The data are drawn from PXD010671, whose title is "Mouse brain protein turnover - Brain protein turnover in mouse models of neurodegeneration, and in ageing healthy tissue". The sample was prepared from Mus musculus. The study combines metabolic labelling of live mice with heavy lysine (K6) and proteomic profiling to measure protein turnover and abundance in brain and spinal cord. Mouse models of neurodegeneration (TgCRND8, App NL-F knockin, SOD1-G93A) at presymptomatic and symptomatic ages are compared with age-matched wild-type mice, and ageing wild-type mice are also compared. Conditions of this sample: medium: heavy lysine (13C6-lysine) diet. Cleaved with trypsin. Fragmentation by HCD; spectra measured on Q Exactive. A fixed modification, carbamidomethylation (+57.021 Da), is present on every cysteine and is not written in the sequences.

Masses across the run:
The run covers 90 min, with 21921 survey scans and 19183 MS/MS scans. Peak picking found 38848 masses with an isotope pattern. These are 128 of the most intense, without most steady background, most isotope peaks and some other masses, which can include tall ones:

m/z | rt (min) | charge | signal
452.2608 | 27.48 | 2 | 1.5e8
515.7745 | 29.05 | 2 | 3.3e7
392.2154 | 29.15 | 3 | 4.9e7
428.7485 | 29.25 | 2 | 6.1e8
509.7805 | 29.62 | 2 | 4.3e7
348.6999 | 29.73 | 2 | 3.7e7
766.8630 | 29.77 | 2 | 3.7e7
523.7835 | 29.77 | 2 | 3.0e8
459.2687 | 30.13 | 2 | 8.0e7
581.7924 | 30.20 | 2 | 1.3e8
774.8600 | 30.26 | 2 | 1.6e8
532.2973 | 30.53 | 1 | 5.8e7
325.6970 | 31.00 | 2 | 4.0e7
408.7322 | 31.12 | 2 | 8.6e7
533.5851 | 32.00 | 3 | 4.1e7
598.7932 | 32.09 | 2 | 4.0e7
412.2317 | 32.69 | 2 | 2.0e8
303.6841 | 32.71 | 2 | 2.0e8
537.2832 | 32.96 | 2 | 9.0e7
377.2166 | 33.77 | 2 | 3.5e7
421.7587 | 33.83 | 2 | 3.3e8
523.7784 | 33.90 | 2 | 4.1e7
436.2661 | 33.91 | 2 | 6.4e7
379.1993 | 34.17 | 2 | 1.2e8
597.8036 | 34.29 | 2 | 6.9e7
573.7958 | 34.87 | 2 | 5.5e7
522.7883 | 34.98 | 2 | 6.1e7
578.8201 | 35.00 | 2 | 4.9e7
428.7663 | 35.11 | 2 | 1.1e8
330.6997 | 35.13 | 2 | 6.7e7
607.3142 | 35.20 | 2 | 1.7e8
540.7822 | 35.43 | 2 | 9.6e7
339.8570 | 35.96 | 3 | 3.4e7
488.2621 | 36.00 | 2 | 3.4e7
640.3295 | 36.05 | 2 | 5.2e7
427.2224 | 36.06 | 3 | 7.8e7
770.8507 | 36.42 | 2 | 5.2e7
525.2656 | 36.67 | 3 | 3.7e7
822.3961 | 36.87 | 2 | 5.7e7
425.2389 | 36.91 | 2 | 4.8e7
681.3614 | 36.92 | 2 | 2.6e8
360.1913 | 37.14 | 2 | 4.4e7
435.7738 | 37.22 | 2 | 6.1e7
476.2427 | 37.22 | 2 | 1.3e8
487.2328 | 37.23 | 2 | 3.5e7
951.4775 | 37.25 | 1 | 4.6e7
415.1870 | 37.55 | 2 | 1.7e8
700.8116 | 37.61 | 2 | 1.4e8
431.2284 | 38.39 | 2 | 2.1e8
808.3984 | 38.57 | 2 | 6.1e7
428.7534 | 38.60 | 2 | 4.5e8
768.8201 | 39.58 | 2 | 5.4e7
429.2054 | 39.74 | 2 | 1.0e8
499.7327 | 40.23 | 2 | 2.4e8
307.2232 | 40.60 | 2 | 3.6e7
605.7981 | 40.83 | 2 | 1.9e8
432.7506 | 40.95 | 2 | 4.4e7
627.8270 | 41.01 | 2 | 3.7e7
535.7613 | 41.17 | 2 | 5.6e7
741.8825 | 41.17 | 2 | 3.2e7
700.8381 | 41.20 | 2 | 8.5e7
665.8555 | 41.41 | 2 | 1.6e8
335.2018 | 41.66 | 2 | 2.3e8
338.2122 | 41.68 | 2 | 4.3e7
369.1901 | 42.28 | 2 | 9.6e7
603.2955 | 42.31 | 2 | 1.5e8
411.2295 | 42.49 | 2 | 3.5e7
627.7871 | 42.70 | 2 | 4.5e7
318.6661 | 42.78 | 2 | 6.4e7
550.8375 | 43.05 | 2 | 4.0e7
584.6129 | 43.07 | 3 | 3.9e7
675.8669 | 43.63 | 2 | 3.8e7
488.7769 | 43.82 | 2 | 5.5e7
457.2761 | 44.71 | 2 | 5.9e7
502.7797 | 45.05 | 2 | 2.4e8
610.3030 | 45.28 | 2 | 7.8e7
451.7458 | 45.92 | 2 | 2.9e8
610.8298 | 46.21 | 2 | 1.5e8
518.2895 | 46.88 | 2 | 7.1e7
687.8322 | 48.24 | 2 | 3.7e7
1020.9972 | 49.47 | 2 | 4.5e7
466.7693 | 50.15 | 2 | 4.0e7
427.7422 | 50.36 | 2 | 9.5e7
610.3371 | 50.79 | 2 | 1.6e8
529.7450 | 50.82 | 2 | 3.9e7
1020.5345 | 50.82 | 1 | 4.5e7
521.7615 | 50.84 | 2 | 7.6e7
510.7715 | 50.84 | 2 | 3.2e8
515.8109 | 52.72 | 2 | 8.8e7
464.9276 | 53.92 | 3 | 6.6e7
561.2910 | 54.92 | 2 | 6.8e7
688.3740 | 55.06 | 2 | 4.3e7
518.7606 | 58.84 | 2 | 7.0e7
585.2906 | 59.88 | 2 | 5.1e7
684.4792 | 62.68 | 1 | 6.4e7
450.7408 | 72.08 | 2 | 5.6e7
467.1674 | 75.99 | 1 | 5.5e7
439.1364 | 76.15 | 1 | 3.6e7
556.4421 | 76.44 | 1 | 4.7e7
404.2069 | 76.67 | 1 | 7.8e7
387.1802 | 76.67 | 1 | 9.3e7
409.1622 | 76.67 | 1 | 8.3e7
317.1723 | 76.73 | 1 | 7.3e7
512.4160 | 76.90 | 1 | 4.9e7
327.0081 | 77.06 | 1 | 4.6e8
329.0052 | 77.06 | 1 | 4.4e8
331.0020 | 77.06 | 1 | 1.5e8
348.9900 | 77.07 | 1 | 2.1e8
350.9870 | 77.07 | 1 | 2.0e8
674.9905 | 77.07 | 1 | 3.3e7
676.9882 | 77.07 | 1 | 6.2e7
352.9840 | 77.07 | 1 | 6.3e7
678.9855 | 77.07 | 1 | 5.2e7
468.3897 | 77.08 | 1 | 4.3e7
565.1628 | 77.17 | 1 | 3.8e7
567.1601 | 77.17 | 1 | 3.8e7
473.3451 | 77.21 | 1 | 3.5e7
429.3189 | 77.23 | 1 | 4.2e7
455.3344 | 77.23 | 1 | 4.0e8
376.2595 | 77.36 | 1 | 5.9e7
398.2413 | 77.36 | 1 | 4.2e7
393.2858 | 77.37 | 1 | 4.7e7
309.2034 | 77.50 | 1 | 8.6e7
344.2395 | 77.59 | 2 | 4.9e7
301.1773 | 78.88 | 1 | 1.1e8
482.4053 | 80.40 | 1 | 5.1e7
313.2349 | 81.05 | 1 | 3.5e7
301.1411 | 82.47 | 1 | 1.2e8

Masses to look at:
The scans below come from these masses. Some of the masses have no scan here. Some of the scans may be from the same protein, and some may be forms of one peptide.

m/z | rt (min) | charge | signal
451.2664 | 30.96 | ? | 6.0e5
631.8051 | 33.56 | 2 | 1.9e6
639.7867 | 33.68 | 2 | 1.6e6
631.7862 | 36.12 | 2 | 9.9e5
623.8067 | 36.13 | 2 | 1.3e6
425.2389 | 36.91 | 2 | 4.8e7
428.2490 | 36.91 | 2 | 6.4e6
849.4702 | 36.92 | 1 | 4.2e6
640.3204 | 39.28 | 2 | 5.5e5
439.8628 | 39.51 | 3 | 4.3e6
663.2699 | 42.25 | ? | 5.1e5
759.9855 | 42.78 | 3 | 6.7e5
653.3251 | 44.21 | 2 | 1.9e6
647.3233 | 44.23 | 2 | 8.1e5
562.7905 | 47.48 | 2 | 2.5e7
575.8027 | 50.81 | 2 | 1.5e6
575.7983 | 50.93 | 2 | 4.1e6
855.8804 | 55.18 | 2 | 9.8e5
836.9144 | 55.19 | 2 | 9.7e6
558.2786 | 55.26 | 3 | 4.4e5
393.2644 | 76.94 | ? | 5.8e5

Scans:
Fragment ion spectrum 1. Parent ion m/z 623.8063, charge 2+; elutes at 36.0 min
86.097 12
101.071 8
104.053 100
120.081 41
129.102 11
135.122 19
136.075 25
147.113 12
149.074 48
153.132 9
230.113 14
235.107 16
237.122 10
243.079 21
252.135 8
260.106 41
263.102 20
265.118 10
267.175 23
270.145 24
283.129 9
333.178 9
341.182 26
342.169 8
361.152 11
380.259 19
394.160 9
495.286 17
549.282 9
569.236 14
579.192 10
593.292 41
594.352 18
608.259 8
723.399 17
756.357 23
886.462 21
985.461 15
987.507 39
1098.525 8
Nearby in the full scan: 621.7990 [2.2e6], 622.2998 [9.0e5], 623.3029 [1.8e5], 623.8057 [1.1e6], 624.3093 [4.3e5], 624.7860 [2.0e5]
Top hit: MQTYEVDLNK[+6.0201]
Posterior probability: 99%
Close rivals: none close
Source protein: Succinate dehydrogenase [ubiquinone] iron-sulfur subunit, mitochondrial (Sdhb, Q9CQA3)
Interpreted peaks:
ion	m/z
imm. L/I	86.097
imm. Q	101.071
imm. M	104.053
y1-H2O	135.122
imm. Y	136.075
y1	153.132
int(QT)	230.113
int(TY-CO)	237.122
b2-NH3	243.079
b2	260.106
int(TY)	265.118
y2	267.175
b3	361.152
y3	380.259
int(TYE)	394.160
y4	495.286
y9-H2O^2	549.282
y5	594.352
y6	723.399
y7	886.462
y8	987.507

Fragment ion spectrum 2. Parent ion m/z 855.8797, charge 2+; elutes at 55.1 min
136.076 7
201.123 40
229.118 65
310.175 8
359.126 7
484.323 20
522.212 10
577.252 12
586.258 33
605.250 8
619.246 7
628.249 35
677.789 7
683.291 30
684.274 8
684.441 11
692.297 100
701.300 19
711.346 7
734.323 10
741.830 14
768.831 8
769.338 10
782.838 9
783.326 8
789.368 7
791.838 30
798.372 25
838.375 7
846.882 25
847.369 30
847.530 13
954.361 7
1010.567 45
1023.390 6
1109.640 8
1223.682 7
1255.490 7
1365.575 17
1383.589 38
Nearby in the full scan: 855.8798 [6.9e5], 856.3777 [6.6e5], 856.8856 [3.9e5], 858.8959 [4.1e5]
Top hit: DLVPDLSNFYAQYK with a calcium ion in place of two protons (+37.947 Da) (unlocalised)
Posterior probability: 35%
Close rivals: none close
Source protein: Succinate dehydrogenase [ubiquinone] iron-sulfur subunit, mitochondrial (Sdhb, Q9CQA3), if the peptide is right
Interpreted peaks:
ion	m/z
imm. Y	136.076
a2	201.123
b2	229.118
y2	310.175
y11-H2O^2	683.291
y11^2	692.297
y12^2	741.830
y13-H2O^2	789.368
y13^2	798.372
parent-H2O^2	846.882
parent-NH3^2	847.369
y11-H2O	1365.575
y11	1383.589

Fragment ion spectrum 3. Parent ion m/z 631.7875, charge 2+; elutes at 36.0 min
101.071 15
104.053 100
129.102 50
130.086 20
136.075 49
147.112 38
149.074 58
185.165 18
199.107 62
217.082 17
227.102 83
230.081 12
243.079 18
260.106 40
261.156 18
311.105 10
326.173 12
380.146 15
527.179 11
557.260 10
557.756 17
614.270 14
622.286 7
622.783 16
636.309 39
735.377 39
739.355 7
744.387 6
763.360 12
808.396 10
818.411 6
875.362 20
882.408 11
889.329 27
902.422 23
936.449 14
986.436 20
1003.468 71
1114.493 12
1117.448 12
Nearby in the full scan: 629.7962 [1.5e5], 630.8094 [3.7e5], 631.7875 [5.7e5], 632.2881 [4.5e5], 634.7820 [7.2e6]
Relative to scan 1, the neutral mass is about 15.96 Da heavier. Recurring here: scan 1's b2. Moved by the same mass: scan 1's y6 to 739.355, y7 to 902.422, y8 to 1003.468.
Top hit: MQTYEVDLNK with a sodium ion in place of a proton (+21.982 Da) (unlocalised)
Posterior probability: 90%
Close rivals: none close
Source protein: Succinate dehydrogenase [ubiquinone] iron-sulfur subunit, mitochondrial (Sdhb, Q9CQA3)
Interpreted peaks:
ion	m/z
imm. Q	101.071
imm. M	104.053
y1-H2O	129.102
y1-NH3	130.086
imm. Y	136.075
y1	147.112
b2-NH3	243.079
b2	260.106
y2	261.156
y9-H2O^2	557.260
y9-NH3^2	557.756
parent-H2O^2	622.783
y6	739.355
b7	889.329
y7	902.422
y8-NH3	986.436
y8	1003.468
y9-NH3	1114.493

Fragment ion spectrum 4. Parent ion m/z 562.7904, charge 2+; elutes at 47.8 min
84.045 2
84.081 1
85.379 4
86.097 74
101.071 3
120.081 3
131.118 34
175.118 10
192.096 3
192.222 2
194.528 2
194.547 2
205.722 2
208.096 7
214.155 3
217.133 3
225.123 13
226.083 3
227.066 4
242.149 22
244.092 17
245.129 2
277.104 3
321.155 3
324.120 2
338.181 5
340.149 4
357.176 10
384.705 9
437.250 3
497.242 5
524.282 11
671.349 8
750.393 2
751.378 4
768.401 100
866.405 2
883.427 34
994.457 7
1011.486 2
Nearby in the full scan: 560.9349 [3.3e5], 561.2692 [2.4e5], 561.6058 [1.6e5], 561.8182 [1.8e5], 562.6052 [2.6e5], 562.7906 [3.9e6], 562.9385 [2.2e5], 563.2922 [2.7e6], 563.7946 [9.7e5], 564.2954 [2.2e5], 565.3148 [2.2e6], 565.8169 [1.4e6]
Top hit: LQDPFSVYR
Posterior probability: 99%
Close rivals: none close
Source protein: Succinate dehydrogenase [ubiquinone] iron-sulfur subunit, mitochondrial (Sdhb, Q9CQA3)
Interpreted peaks:
ion	m/z
imm. Q-NH3	84.045
imm. L/I	86.097
imm. Q	101.071
imm. F	120.081
y1	175.118
a2	214.155
int(PF-CO)	217.133
b2-NH3	225.123
b2	242.149
int(QD)	244.092
int(PF)	245.129
y2-NH3	321.155
y2	338.181
b3-NH3	340.149
b3	357.176
y6^2	384.705
y3	437.250
y8-H2O^2	497.242
y4	524.282
y5	671.349
y6-H2O	750.393
y6-NH3	751.378
y6	768.401
y7-NH3	866.405
y7	883.427
y8-NH3	994.457
y8	1011.486

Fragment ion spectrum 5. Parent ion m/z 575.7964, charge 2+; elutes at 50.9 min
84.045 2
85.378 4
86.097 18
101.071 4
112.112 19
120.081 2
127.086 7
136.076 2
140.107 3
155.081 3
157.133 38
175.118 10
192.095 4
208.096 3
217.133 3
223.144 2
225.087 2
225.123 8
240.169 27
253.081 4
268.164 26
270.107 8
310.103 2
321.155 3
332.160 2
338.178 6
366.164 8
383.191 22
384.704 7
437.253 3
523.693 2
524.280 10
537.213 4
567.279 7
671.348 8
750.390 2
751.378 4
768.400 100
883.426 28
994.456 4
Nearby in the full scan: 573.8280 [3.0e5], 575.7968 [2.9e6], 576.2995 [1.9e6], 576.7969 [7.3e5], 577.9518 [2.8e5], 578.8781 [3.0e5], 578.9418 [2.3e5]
Against scan 4, this peptide measures about 26.01 Da heavier. Shared peaks include scan 4's y1, y2, y3, y4, y5, y6, y6^2 and y7. Moved by the same mass: scan 4's b2 to 268.164, b3 to 383.191.
Top hit: [+26.0157]-LQDPFSVYR
Posterior probability: 90%
Close rivals: none close
Source protein: Succinate dehydrogenase [ubiquinone] iron-sulfur subunit, mitochondrial (Sdhb, Q9CQA3)
Interpreted peaks:
ion	m/z
imm. Q-NH3	84.045
imm. L/I	86.097
imm. Q	101.071
a1	112.112
imm. F	120.081
imm. Y	136.076
b1	140.107
y1	175.118
a2	240.169
b2	268.164
y2-NH3	321.155
int(PFS)	332.160
y2	338.178
b3-NH3	366.164
b3	383.191
y6^2	384.704
y3	437.253
y4	524.280
parent-NH3^2	567.279
y5	671.348
y6-H2O	750.390
y6-NH3	751.378
y6	768.400
y7	883.426
y8-NH3	994.456

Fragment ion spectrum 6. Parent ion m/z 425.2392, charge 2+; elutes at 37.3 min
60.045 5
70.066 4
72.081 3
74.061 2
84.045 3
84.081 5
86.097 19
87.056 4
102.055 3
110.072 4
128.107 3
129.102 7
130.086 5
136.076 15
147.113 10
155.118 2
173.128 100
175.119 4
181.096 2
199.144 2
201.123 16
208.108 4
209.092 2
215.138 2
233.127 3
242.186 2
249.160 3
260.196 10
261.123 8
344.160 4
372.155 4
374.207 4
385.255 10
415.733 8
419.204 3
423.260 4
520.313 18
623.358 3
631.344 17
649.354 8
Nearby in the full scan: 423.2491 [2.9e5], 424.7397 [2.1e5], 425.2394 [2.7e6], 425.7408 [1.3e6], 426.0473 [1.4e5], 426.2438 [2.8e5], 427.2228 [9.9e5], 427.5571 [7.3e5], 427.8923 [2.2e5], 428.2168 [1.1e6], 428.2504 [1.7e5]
Top hit: SIEPYLK
Posterior probability: 85%
Close rivals: none close
Source protein: Succinate dehydrogenase [ubiquinone] iron-sulfur subunit, mitochondrial (Sdhb, Q9CQA3)
Interpreted peaks:
ion	m/z
a1	60.045
imm. P	70.066
imm. E-H2O	84.045
imm. K-NH3	84.081
imm. L/I	86.097
imm. E	102.055
y1-H2O	129.102
y1-NH3	130.086
imm. Y	136.076
y1	147.113
a2	173.128
b2	201.123
int(PY-CO)	233.127
y2-H2O	242.186
y2	260.196
int(PY)	261.123
int(PYL)	374.207
y3	423.260
y4	520.313
y5-H2O	631.344
y5	649.354

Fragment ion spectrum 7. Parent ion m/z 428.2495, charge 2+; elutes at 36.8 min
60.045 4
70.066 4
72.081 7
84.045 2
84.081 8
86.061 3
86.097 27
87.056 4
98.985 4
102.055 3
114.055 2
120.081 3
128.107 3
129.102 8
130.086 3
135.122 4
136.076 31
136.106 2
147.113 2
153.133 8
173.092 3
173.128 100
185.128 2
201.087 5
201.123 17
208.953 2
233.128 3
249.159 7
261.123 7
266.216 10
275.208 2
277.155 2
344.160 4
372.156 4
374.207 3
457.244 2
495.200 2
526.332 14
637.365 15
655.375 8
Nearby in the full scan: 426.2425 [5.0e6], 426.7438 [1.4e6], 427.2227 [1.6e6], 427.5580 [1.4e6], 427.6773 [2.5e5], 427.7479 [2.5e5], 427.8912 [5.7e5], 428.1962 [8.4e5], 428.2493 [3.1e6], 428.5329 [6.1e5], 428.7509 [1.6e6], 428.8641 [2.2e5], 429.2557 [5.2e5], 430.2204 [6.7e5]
Relative to scan 6, the neutral mass is about 6.02 Da heavier. Recurring here: that scan's b2. Moved by the same mass: scan 6's y1 to 153.133, y2 to 266.216, y4 to 526.332, y5 to 655.375.
Top hit: SIEPYLK[+6.0201]
Posterior probability: 95%
Close rivals: none close
Source protein: Succinate dehydrogenase [ubiquinone] iron-sulfur subunit, mitochondrial (Sdhb, Q9CQA3)
Interpreted peaks:
ion	m/z
a1	60.045
imm. P	70.066
imm. E-H2O	84.045
imm. L/I	86.097
imm. E	102.055
y1-H2O	135.122
imm. Y	136.076
y1-NH3	136.106
y1	153.133
a2	173.128
b2	201.123
int(PY-CO)	233.128
int(YL-CO)	249.159
int(PY)	261.123
y2	266.216
int(YL)	277.155
int(PYL)	374.207
y4	526.332
y5-H2O	637.365
y5	655.375

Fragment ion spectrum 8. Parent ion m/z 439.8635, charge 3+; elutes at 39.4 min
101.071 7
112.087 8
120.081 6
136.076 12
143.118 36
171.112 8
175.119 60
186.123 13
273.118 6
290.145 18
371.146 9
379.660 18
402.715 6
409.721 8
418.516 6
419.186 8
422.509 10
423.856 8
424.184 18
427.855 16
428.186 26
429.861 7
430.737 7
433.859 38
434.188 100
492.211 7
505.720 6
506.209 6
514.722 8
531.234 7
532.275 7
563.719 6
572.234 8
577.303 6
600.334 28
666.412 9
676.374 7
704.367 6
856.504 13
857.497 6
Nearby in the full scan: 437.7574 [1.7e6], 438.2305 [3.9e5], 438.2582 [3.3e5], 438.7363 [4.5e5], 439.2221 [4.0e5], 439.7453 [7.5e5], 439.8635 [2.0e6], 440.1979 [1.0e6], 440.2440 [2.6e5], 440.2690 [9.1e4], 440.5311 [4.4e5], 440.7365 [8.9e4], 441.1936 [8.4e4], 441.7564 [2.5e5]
Top hit: not identified

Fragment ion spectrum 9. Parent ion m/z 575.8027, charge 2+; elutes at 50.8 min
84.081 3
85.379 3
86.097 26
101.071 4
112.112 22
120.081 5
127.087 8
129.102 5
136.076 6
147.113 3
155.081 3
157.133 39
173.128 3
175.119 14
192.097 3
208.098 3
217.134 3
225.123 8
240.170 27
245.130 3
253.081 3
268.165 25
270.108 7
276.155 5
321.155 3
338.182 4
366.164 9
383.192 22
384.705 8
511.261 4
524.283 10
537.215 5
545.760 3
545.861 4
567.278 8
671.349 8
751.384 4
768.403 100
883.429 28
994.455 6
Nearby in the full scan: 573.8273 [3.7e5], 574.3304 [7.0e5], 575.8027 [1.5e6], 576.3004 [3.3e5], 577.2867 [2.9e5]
Same precursor as scan 5 and at about the same time. The peaks in common include that scan's b3, y1, y2, y4, y5, y6, y6^2 and y7.
Top hit: [+26.0157]-LQDPFSVYR
Posterior probability: 90%
Close rivals: none close
Source protein: Succinate dehydrogenase [ubiquinone] iron-sulfur subunit, mitochondrial (Sdhb, Q9CQA3)
Interpreted peaks:
ion	m/z
imm. L/I	86.097
imm. Q	101.071
a1	112.112
imm. F	120.081
imm. Y	136.076
y1	175.119
int(PF-CO)	217.134
a2	240.170
int(PF)	245.130
b2	268.165
y2-NH3	321.155
y2	338.182
b3-NH3	366.164
b3	383.192
y6^2	384.705
y4	524.283
parent-NH3^2	567.278
y5	671.349
y6-NH3	751.384
y6	768.403
y7	883.429
y8-NH3	994.455

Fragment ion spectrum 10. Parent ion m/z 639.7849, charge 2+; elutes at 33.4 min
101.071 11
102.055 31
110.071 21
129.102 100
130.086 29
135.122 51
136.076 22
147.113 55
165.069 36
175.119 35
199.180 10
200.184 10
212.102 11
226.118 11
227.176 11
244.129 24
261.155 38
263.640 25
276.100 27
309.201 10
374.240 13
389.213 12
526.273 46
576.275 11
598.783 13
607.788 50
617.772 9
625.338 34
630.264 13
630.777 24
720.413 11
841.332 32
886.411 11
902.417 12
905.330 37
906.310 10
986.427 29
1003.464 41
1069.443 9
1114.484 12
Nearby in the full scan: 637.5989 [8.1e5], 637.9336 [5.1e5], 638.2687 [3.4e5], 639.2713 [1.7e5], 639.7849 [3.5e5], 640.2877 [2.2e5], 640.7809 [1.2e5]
Against scan 3, this peptide measures about 15.99 Da heavier. Recurring here: that scan's y1, y2, y7 and y8. Shifted by that mass: that scan's b2 to 276.100, b7 to 905.330.
Top hit: M[+15.9949]QTYEVDLNK plus a sodium ion in place of a proton (+21.982 Da), site not determined
Posterior probability: 90%
Close rivals: none close
Source protein: Succinate dehydrogenase [ubiquinone] iron-sulfur subunit, mitochondrial (Sdhb, Q9CQA3)
Interpreted peaks:
ion	m/z
imm. Q	101.071
imm. E	102.055
y1-H2O	129.102
y1-NH3	130.086
imm. Y	136.076
y1	147.113
b2-CH4SO	212.102
y2-NH3	244.129
y2	261.155
b2	276.100
y3	374.240
parent-CH4SO^2	607.788
parent-H2O^2	630.777
b7-CH4SO	841.332
y7	902.417
b7	905.330
y8-NH3	986.427
y8	1003.464
y9-NH3	1114.484

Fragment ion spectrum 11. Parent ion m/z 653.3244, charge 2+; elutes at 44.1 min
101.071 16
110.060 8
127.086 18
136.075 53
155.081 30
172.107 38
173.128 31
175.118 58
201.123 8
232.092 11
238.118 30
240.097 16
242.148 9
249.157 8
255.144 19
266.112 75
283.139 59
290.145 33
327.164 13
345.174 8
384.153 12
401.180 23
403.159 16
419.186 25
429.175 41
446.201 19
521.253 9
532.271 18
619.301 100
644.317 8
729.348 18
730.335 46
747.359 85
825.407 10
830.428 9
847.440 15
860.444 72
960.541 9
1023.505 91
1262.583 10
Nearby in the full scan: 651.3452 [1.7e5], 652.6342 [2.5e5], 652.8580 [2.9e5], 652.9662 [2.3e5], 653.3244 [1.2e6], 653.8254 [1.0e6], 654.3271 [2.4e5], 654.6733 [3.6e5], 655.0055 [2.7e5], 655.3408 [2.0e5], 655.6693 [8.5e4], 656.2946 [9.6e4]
Top hit: [+26.0157]-QQYLQSIEDR
Posterior probability: 90%
Close rivals: none close
Source protein: Succinate dehydrogenase [ubiquinone] iron-sulfur subunit, mitochondrial (Sdhb, Q9CQA3)
Interpreted peaks:
ion	m/z
imm. Q	101.071
a1	127.086
imm. Y	136.075
b1	155.081
int(SI-CO)	173.128
y1	175.118
int(SI)	201.123
int(LQ)	242.148
a2	255.144
b2-NH3	266.112
b2	283.139
y2	290.145
y3-H2O	401.180
y3	419.186
b3-NH3	429.175
b3	446.201
y4	532.271
y5	619.301
parent-H2O^2	644.317
y6-H2O	729.348
y6-NH3	730.335
y6	747.359
y7	860.444
y8	1023.505

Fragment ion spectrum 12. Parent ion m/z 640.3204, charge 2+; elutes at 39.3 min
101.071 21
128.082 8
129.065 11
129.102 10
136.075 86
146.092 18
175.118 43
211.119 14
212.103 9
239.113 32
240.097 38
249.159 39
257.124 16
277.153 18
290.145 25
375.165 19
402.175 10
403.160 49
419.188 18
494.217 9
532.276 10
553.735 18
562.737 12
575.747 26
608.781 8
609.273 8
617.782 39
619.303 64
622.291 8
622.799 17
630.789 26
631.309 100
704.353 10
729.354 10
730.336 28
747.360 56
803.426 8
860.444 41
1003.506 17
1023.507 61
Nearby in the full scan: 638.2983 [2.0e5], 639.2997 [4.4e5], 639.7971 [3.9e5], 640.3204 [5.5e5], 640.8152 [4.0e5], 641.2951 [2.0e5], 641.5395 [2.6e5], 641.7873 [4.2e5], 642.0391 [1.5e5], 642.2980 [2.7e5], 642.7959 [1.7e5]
Relative to scan 11, the neutral mass is about 26.01 Da lighter. The peaks in common include that scan's y1, y2, y3, y4, y5, y6, y7 and y8. Shifted by that mass: that scan's b2 to 257.124.
Top hit: QQYLQSIEDR
Posterior probability: 99%
Close rivals: none close
Source protein: Succinate dehydrogenase [ubiquinone] iron-sulfur subunit, mitochondrial (Sdhb, Q9CQA3)
Interpreted peaks:
ion	m/z
a1	101.071
imm. Y	136.075
y1	175.118
b2-H2O	239.113
b2-NH3	240.097
int(YL-CO)	249.159
b2	257.124
int(YL)	277.153
y2	290.145
b3-H2O	402.175
b3-NH3	403.160
y3	419.188
y4	532.276
y5	619.303
parent-H2O^2	631.309
y6-H2O	729.354
y6-NH3	730.336
y6	747.360
y7	860.444
y8	1023.507

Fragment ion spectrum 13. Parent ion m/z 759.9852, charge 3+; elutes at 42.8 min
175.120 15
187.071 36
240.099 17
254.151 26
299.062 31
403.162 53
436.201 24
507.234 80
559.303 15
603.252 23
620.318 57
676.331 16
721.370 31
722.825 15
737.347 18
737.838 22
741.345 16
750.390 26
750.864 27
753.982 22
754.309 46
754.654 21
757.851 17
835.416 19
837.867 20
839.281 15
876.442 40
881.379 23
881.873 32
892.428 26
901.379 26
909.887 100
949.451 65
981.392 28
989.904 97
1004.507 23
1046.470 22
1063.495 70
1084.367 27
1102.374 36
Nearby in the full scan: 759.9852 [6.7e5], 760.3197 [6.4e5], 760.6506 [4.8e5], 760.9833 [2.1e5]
Top hit: no reliable match

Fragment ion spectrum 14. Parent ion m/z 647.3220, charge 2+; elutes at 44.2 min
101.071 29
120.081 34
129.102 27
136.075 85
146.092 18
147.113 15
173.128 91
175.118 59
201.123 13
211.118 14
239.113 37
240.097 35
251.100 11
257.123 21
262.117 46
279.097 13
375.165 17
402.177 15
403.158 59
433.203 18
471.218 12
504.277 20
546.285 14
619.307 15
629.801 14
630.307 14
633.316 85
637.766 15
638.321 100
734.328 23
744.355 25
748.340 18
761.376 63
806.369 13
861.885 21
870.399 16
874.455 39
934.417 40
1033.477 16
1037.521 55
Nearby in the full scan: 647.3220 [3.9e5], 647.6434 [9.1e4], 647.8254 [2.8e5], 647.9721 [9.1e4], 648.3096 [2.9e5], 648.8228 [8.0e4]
Compared with scan 12, the neutral mass is about 14.00 Da heavier. Recurring here: scan 12's b2 and y1. Shifted by that mass: that scan's y4 to 546.285, y5 to 633.316, y6 to 761.376, y7 to 874.455, y8 to 1037.521.
Top hit: QQYLQSIE[+14.0157]DR
Posterior probability: 85%
Close rivals: QQYLQSIED[+14.0157]R (prob. 5%)
Source protein: Succinate dehydrogenase [ubiquinone] iron-sulfur subunit, mitochondrial (Sdhb, Q9CQA3)
Interpreted peaks under the best match:
ion	m/z
a1	101.071
imm. Y	136.075
int(SI-CO)	173.128
y1	175.118
int(SI)	201.123
b2-H2O	239.113
b2-NH3	240.097
b2	257.123
b3-H2O	402.177
b3-NH3	403.158
y3	433.203
y4	546.285
y5	633.316
parent-H2O^2	638.321
y6-NH3	744.355
y6	761.376
y7	874.455
y8	1037.521

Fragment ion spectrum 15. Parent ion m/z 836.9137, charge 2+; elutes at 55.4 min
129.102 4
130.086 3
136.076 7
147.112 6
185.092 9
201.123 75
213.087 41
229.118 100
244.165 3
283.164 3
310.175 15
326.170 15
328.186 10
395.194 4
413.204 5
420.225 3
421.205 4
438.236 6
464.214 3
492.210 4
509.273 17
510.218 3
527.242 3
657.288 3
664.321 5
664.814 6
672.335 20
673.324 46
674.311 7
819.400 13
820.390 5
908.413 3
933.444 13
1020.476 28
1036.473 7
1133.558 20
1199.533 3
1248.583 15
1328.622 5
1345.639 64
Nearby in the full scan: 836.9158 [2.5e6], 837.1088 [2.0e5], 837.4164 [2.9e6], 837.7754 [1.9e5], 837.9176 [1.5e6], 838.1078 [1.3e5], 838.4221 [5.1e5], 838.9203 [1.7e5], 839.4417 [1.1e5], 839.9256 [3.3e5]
Top hit: DLVPDLSNFYAQYK
Posterior probability: 99%
Close rivals: none close
Source protein: Succinate dehydrogenase [ubiquinone] iron-sulfur subunit, mitochondrial (Sdhb, Q9CQA3)
Interpreted peaks:
ion	m/z
y1-H2O	129.102
y1-NH3	130.086
imm. Y	136.076
y1	147.112
int(PD-CO)	185.092
a2	201.123
int(PD)	213.087
b2	229.118
y2	310.175
int(PDL)	326.170
b3	328.186
int(PDLS)	413.204
y3-H2O	420.225
y3-NH3	421.205
y3	438.236
y4	509.273
int(PDLSN)	527.242
y11-H2O^2	664.321
y11-NH3^2	664.814
y5	672.335
y11^2	673.324
int(PDLSNF)	674.311
y6	819.400
y7	933.444
y8	1020.476
y9	1133.558
y10	1248.583
y11-NH3	1328.622
y11	1345.639

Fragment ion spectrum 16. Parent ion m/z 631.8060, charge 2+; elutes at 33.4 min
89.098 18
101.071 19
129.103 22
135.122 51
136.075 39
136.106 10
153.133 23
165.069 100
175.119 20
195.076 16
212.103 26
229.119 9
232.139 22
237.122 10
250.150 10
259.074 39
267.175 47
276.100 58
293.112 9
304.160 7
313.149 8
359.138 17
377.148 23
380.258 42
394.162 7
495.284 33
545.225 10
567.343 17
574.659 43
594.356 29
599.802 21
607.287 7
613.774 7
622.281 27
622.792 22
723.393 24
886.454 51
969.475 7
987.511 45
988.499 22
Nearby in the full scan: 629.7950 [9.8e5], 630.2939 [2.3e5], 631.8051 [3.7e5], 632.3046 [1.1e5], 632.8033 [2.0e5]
Against scan 1, the neutral mass is about 16.00 Da heavier. The peaks in common include scan 1's y1, y2, y3, y4, y5, y6, y7 and y8. Moved by the same mass: that scan's b2 to 276.100, b3 to 377.148.
Top hit: M[+15.9949]QTYEVDLNK[+6.0201]
Posterior probability: 99%
Close rivals: none close
Source protein: Succinate dehydrogenase [ubiquinone] iron-sulfur subunit, mitochondrial (Sdhb, Q9CQA3)
Interpreted peaks:
ion	m/z
imm. Q	101.071
y1-H2O	135.122
imm. Y	136.075
y1-NH3	136.106
y1	153.133
b2-CH4SO	212.103
int(EV)	229.119
y2-NH3	250.150
b2-NH3	259.074
y2	267.175
b2	276.100
int(YE)	293.112
b3-CH4SO	313.149
b3-H2O	359.138
b3	377.148
y3	380.258
int(TYE)	394.162
y4	495.284
y5	594.356
parent-CH4SO^2	599.802
parent-H2O^2	622.792
y6	723.393
y7	886.454
y8	987.511

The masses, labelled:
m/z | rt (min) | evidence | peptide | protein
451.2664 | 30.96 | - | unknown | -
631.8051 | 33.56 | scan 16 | M[+15.9949]QTYEVDLNK[+6.0201] | Sdhb
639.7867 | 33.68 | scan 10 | M[+15.9949]QTYEVDLNK, carrying a sodium ion in place of a proton (+21.982 Da) at an undetermined site | Sdhb
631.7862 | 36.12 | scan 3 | MQTYEVDLNK with a sodium ion in place of a proton (+21.982 Da) (unlocalised) | Sdhb
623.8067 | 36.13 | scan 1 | MQTYEVDLNK[+6.0201] | Sdhb
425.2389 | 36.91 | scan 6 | SIEPYLK | Sdhb
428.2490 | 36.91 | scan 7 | SIEPYLK[+6.0201] | Sdhb
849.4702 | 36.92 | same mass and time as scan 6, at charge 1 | SIEPYLK | Sdhb
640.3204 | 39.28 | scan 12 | QQYLQSIEDR | Sdhb
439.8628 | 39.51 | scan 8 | unknown | -
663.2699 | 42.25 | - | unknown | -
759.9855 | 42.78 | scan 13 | unknown | -
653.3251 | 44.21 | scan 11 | [+26.0157]-QQYLQSIEDR | Sdhb
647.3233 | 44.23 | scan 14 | QQYLQSIE[+14.0157]DR (site uncertain) | Sdhb
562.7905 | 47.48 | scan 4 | LQDPFSVYR | Sdhb
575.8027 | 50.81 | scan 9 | [+26.0157]-LQDPFSVYR | Sdhb
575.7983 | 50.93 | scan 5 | [+26.0157]-LQDPFSVYR | Sdhb
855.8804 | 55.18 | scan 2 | DLVPDLSNFYAQYK, carrying a calcium ion in place of two protons (+37.947 Da) at an undetermined site (only a guess) | Sdhb, if the peptide is right
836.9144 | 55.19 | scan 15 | DLVPDLSNFYAQYK | Sdhb
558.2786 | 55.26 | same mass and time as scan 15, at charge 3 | DLVPDLSNFYAQYK | Sdhb
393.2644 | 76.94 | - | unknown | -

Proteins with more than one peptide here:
- Scans 1, 3, 4, 5, 6, 7, 9, 10, 11, 12, 14, 15 and 16: 5 peptides of Succinate dehydrogenase [ubiquinone] iron-sulfur subunit, mitochondrial (Sdhb, Q9CQA3). These scans cover residues 60-69, 140-160, 170-179 and 236-244 of its 282 residues. Scan 2 may belong here too.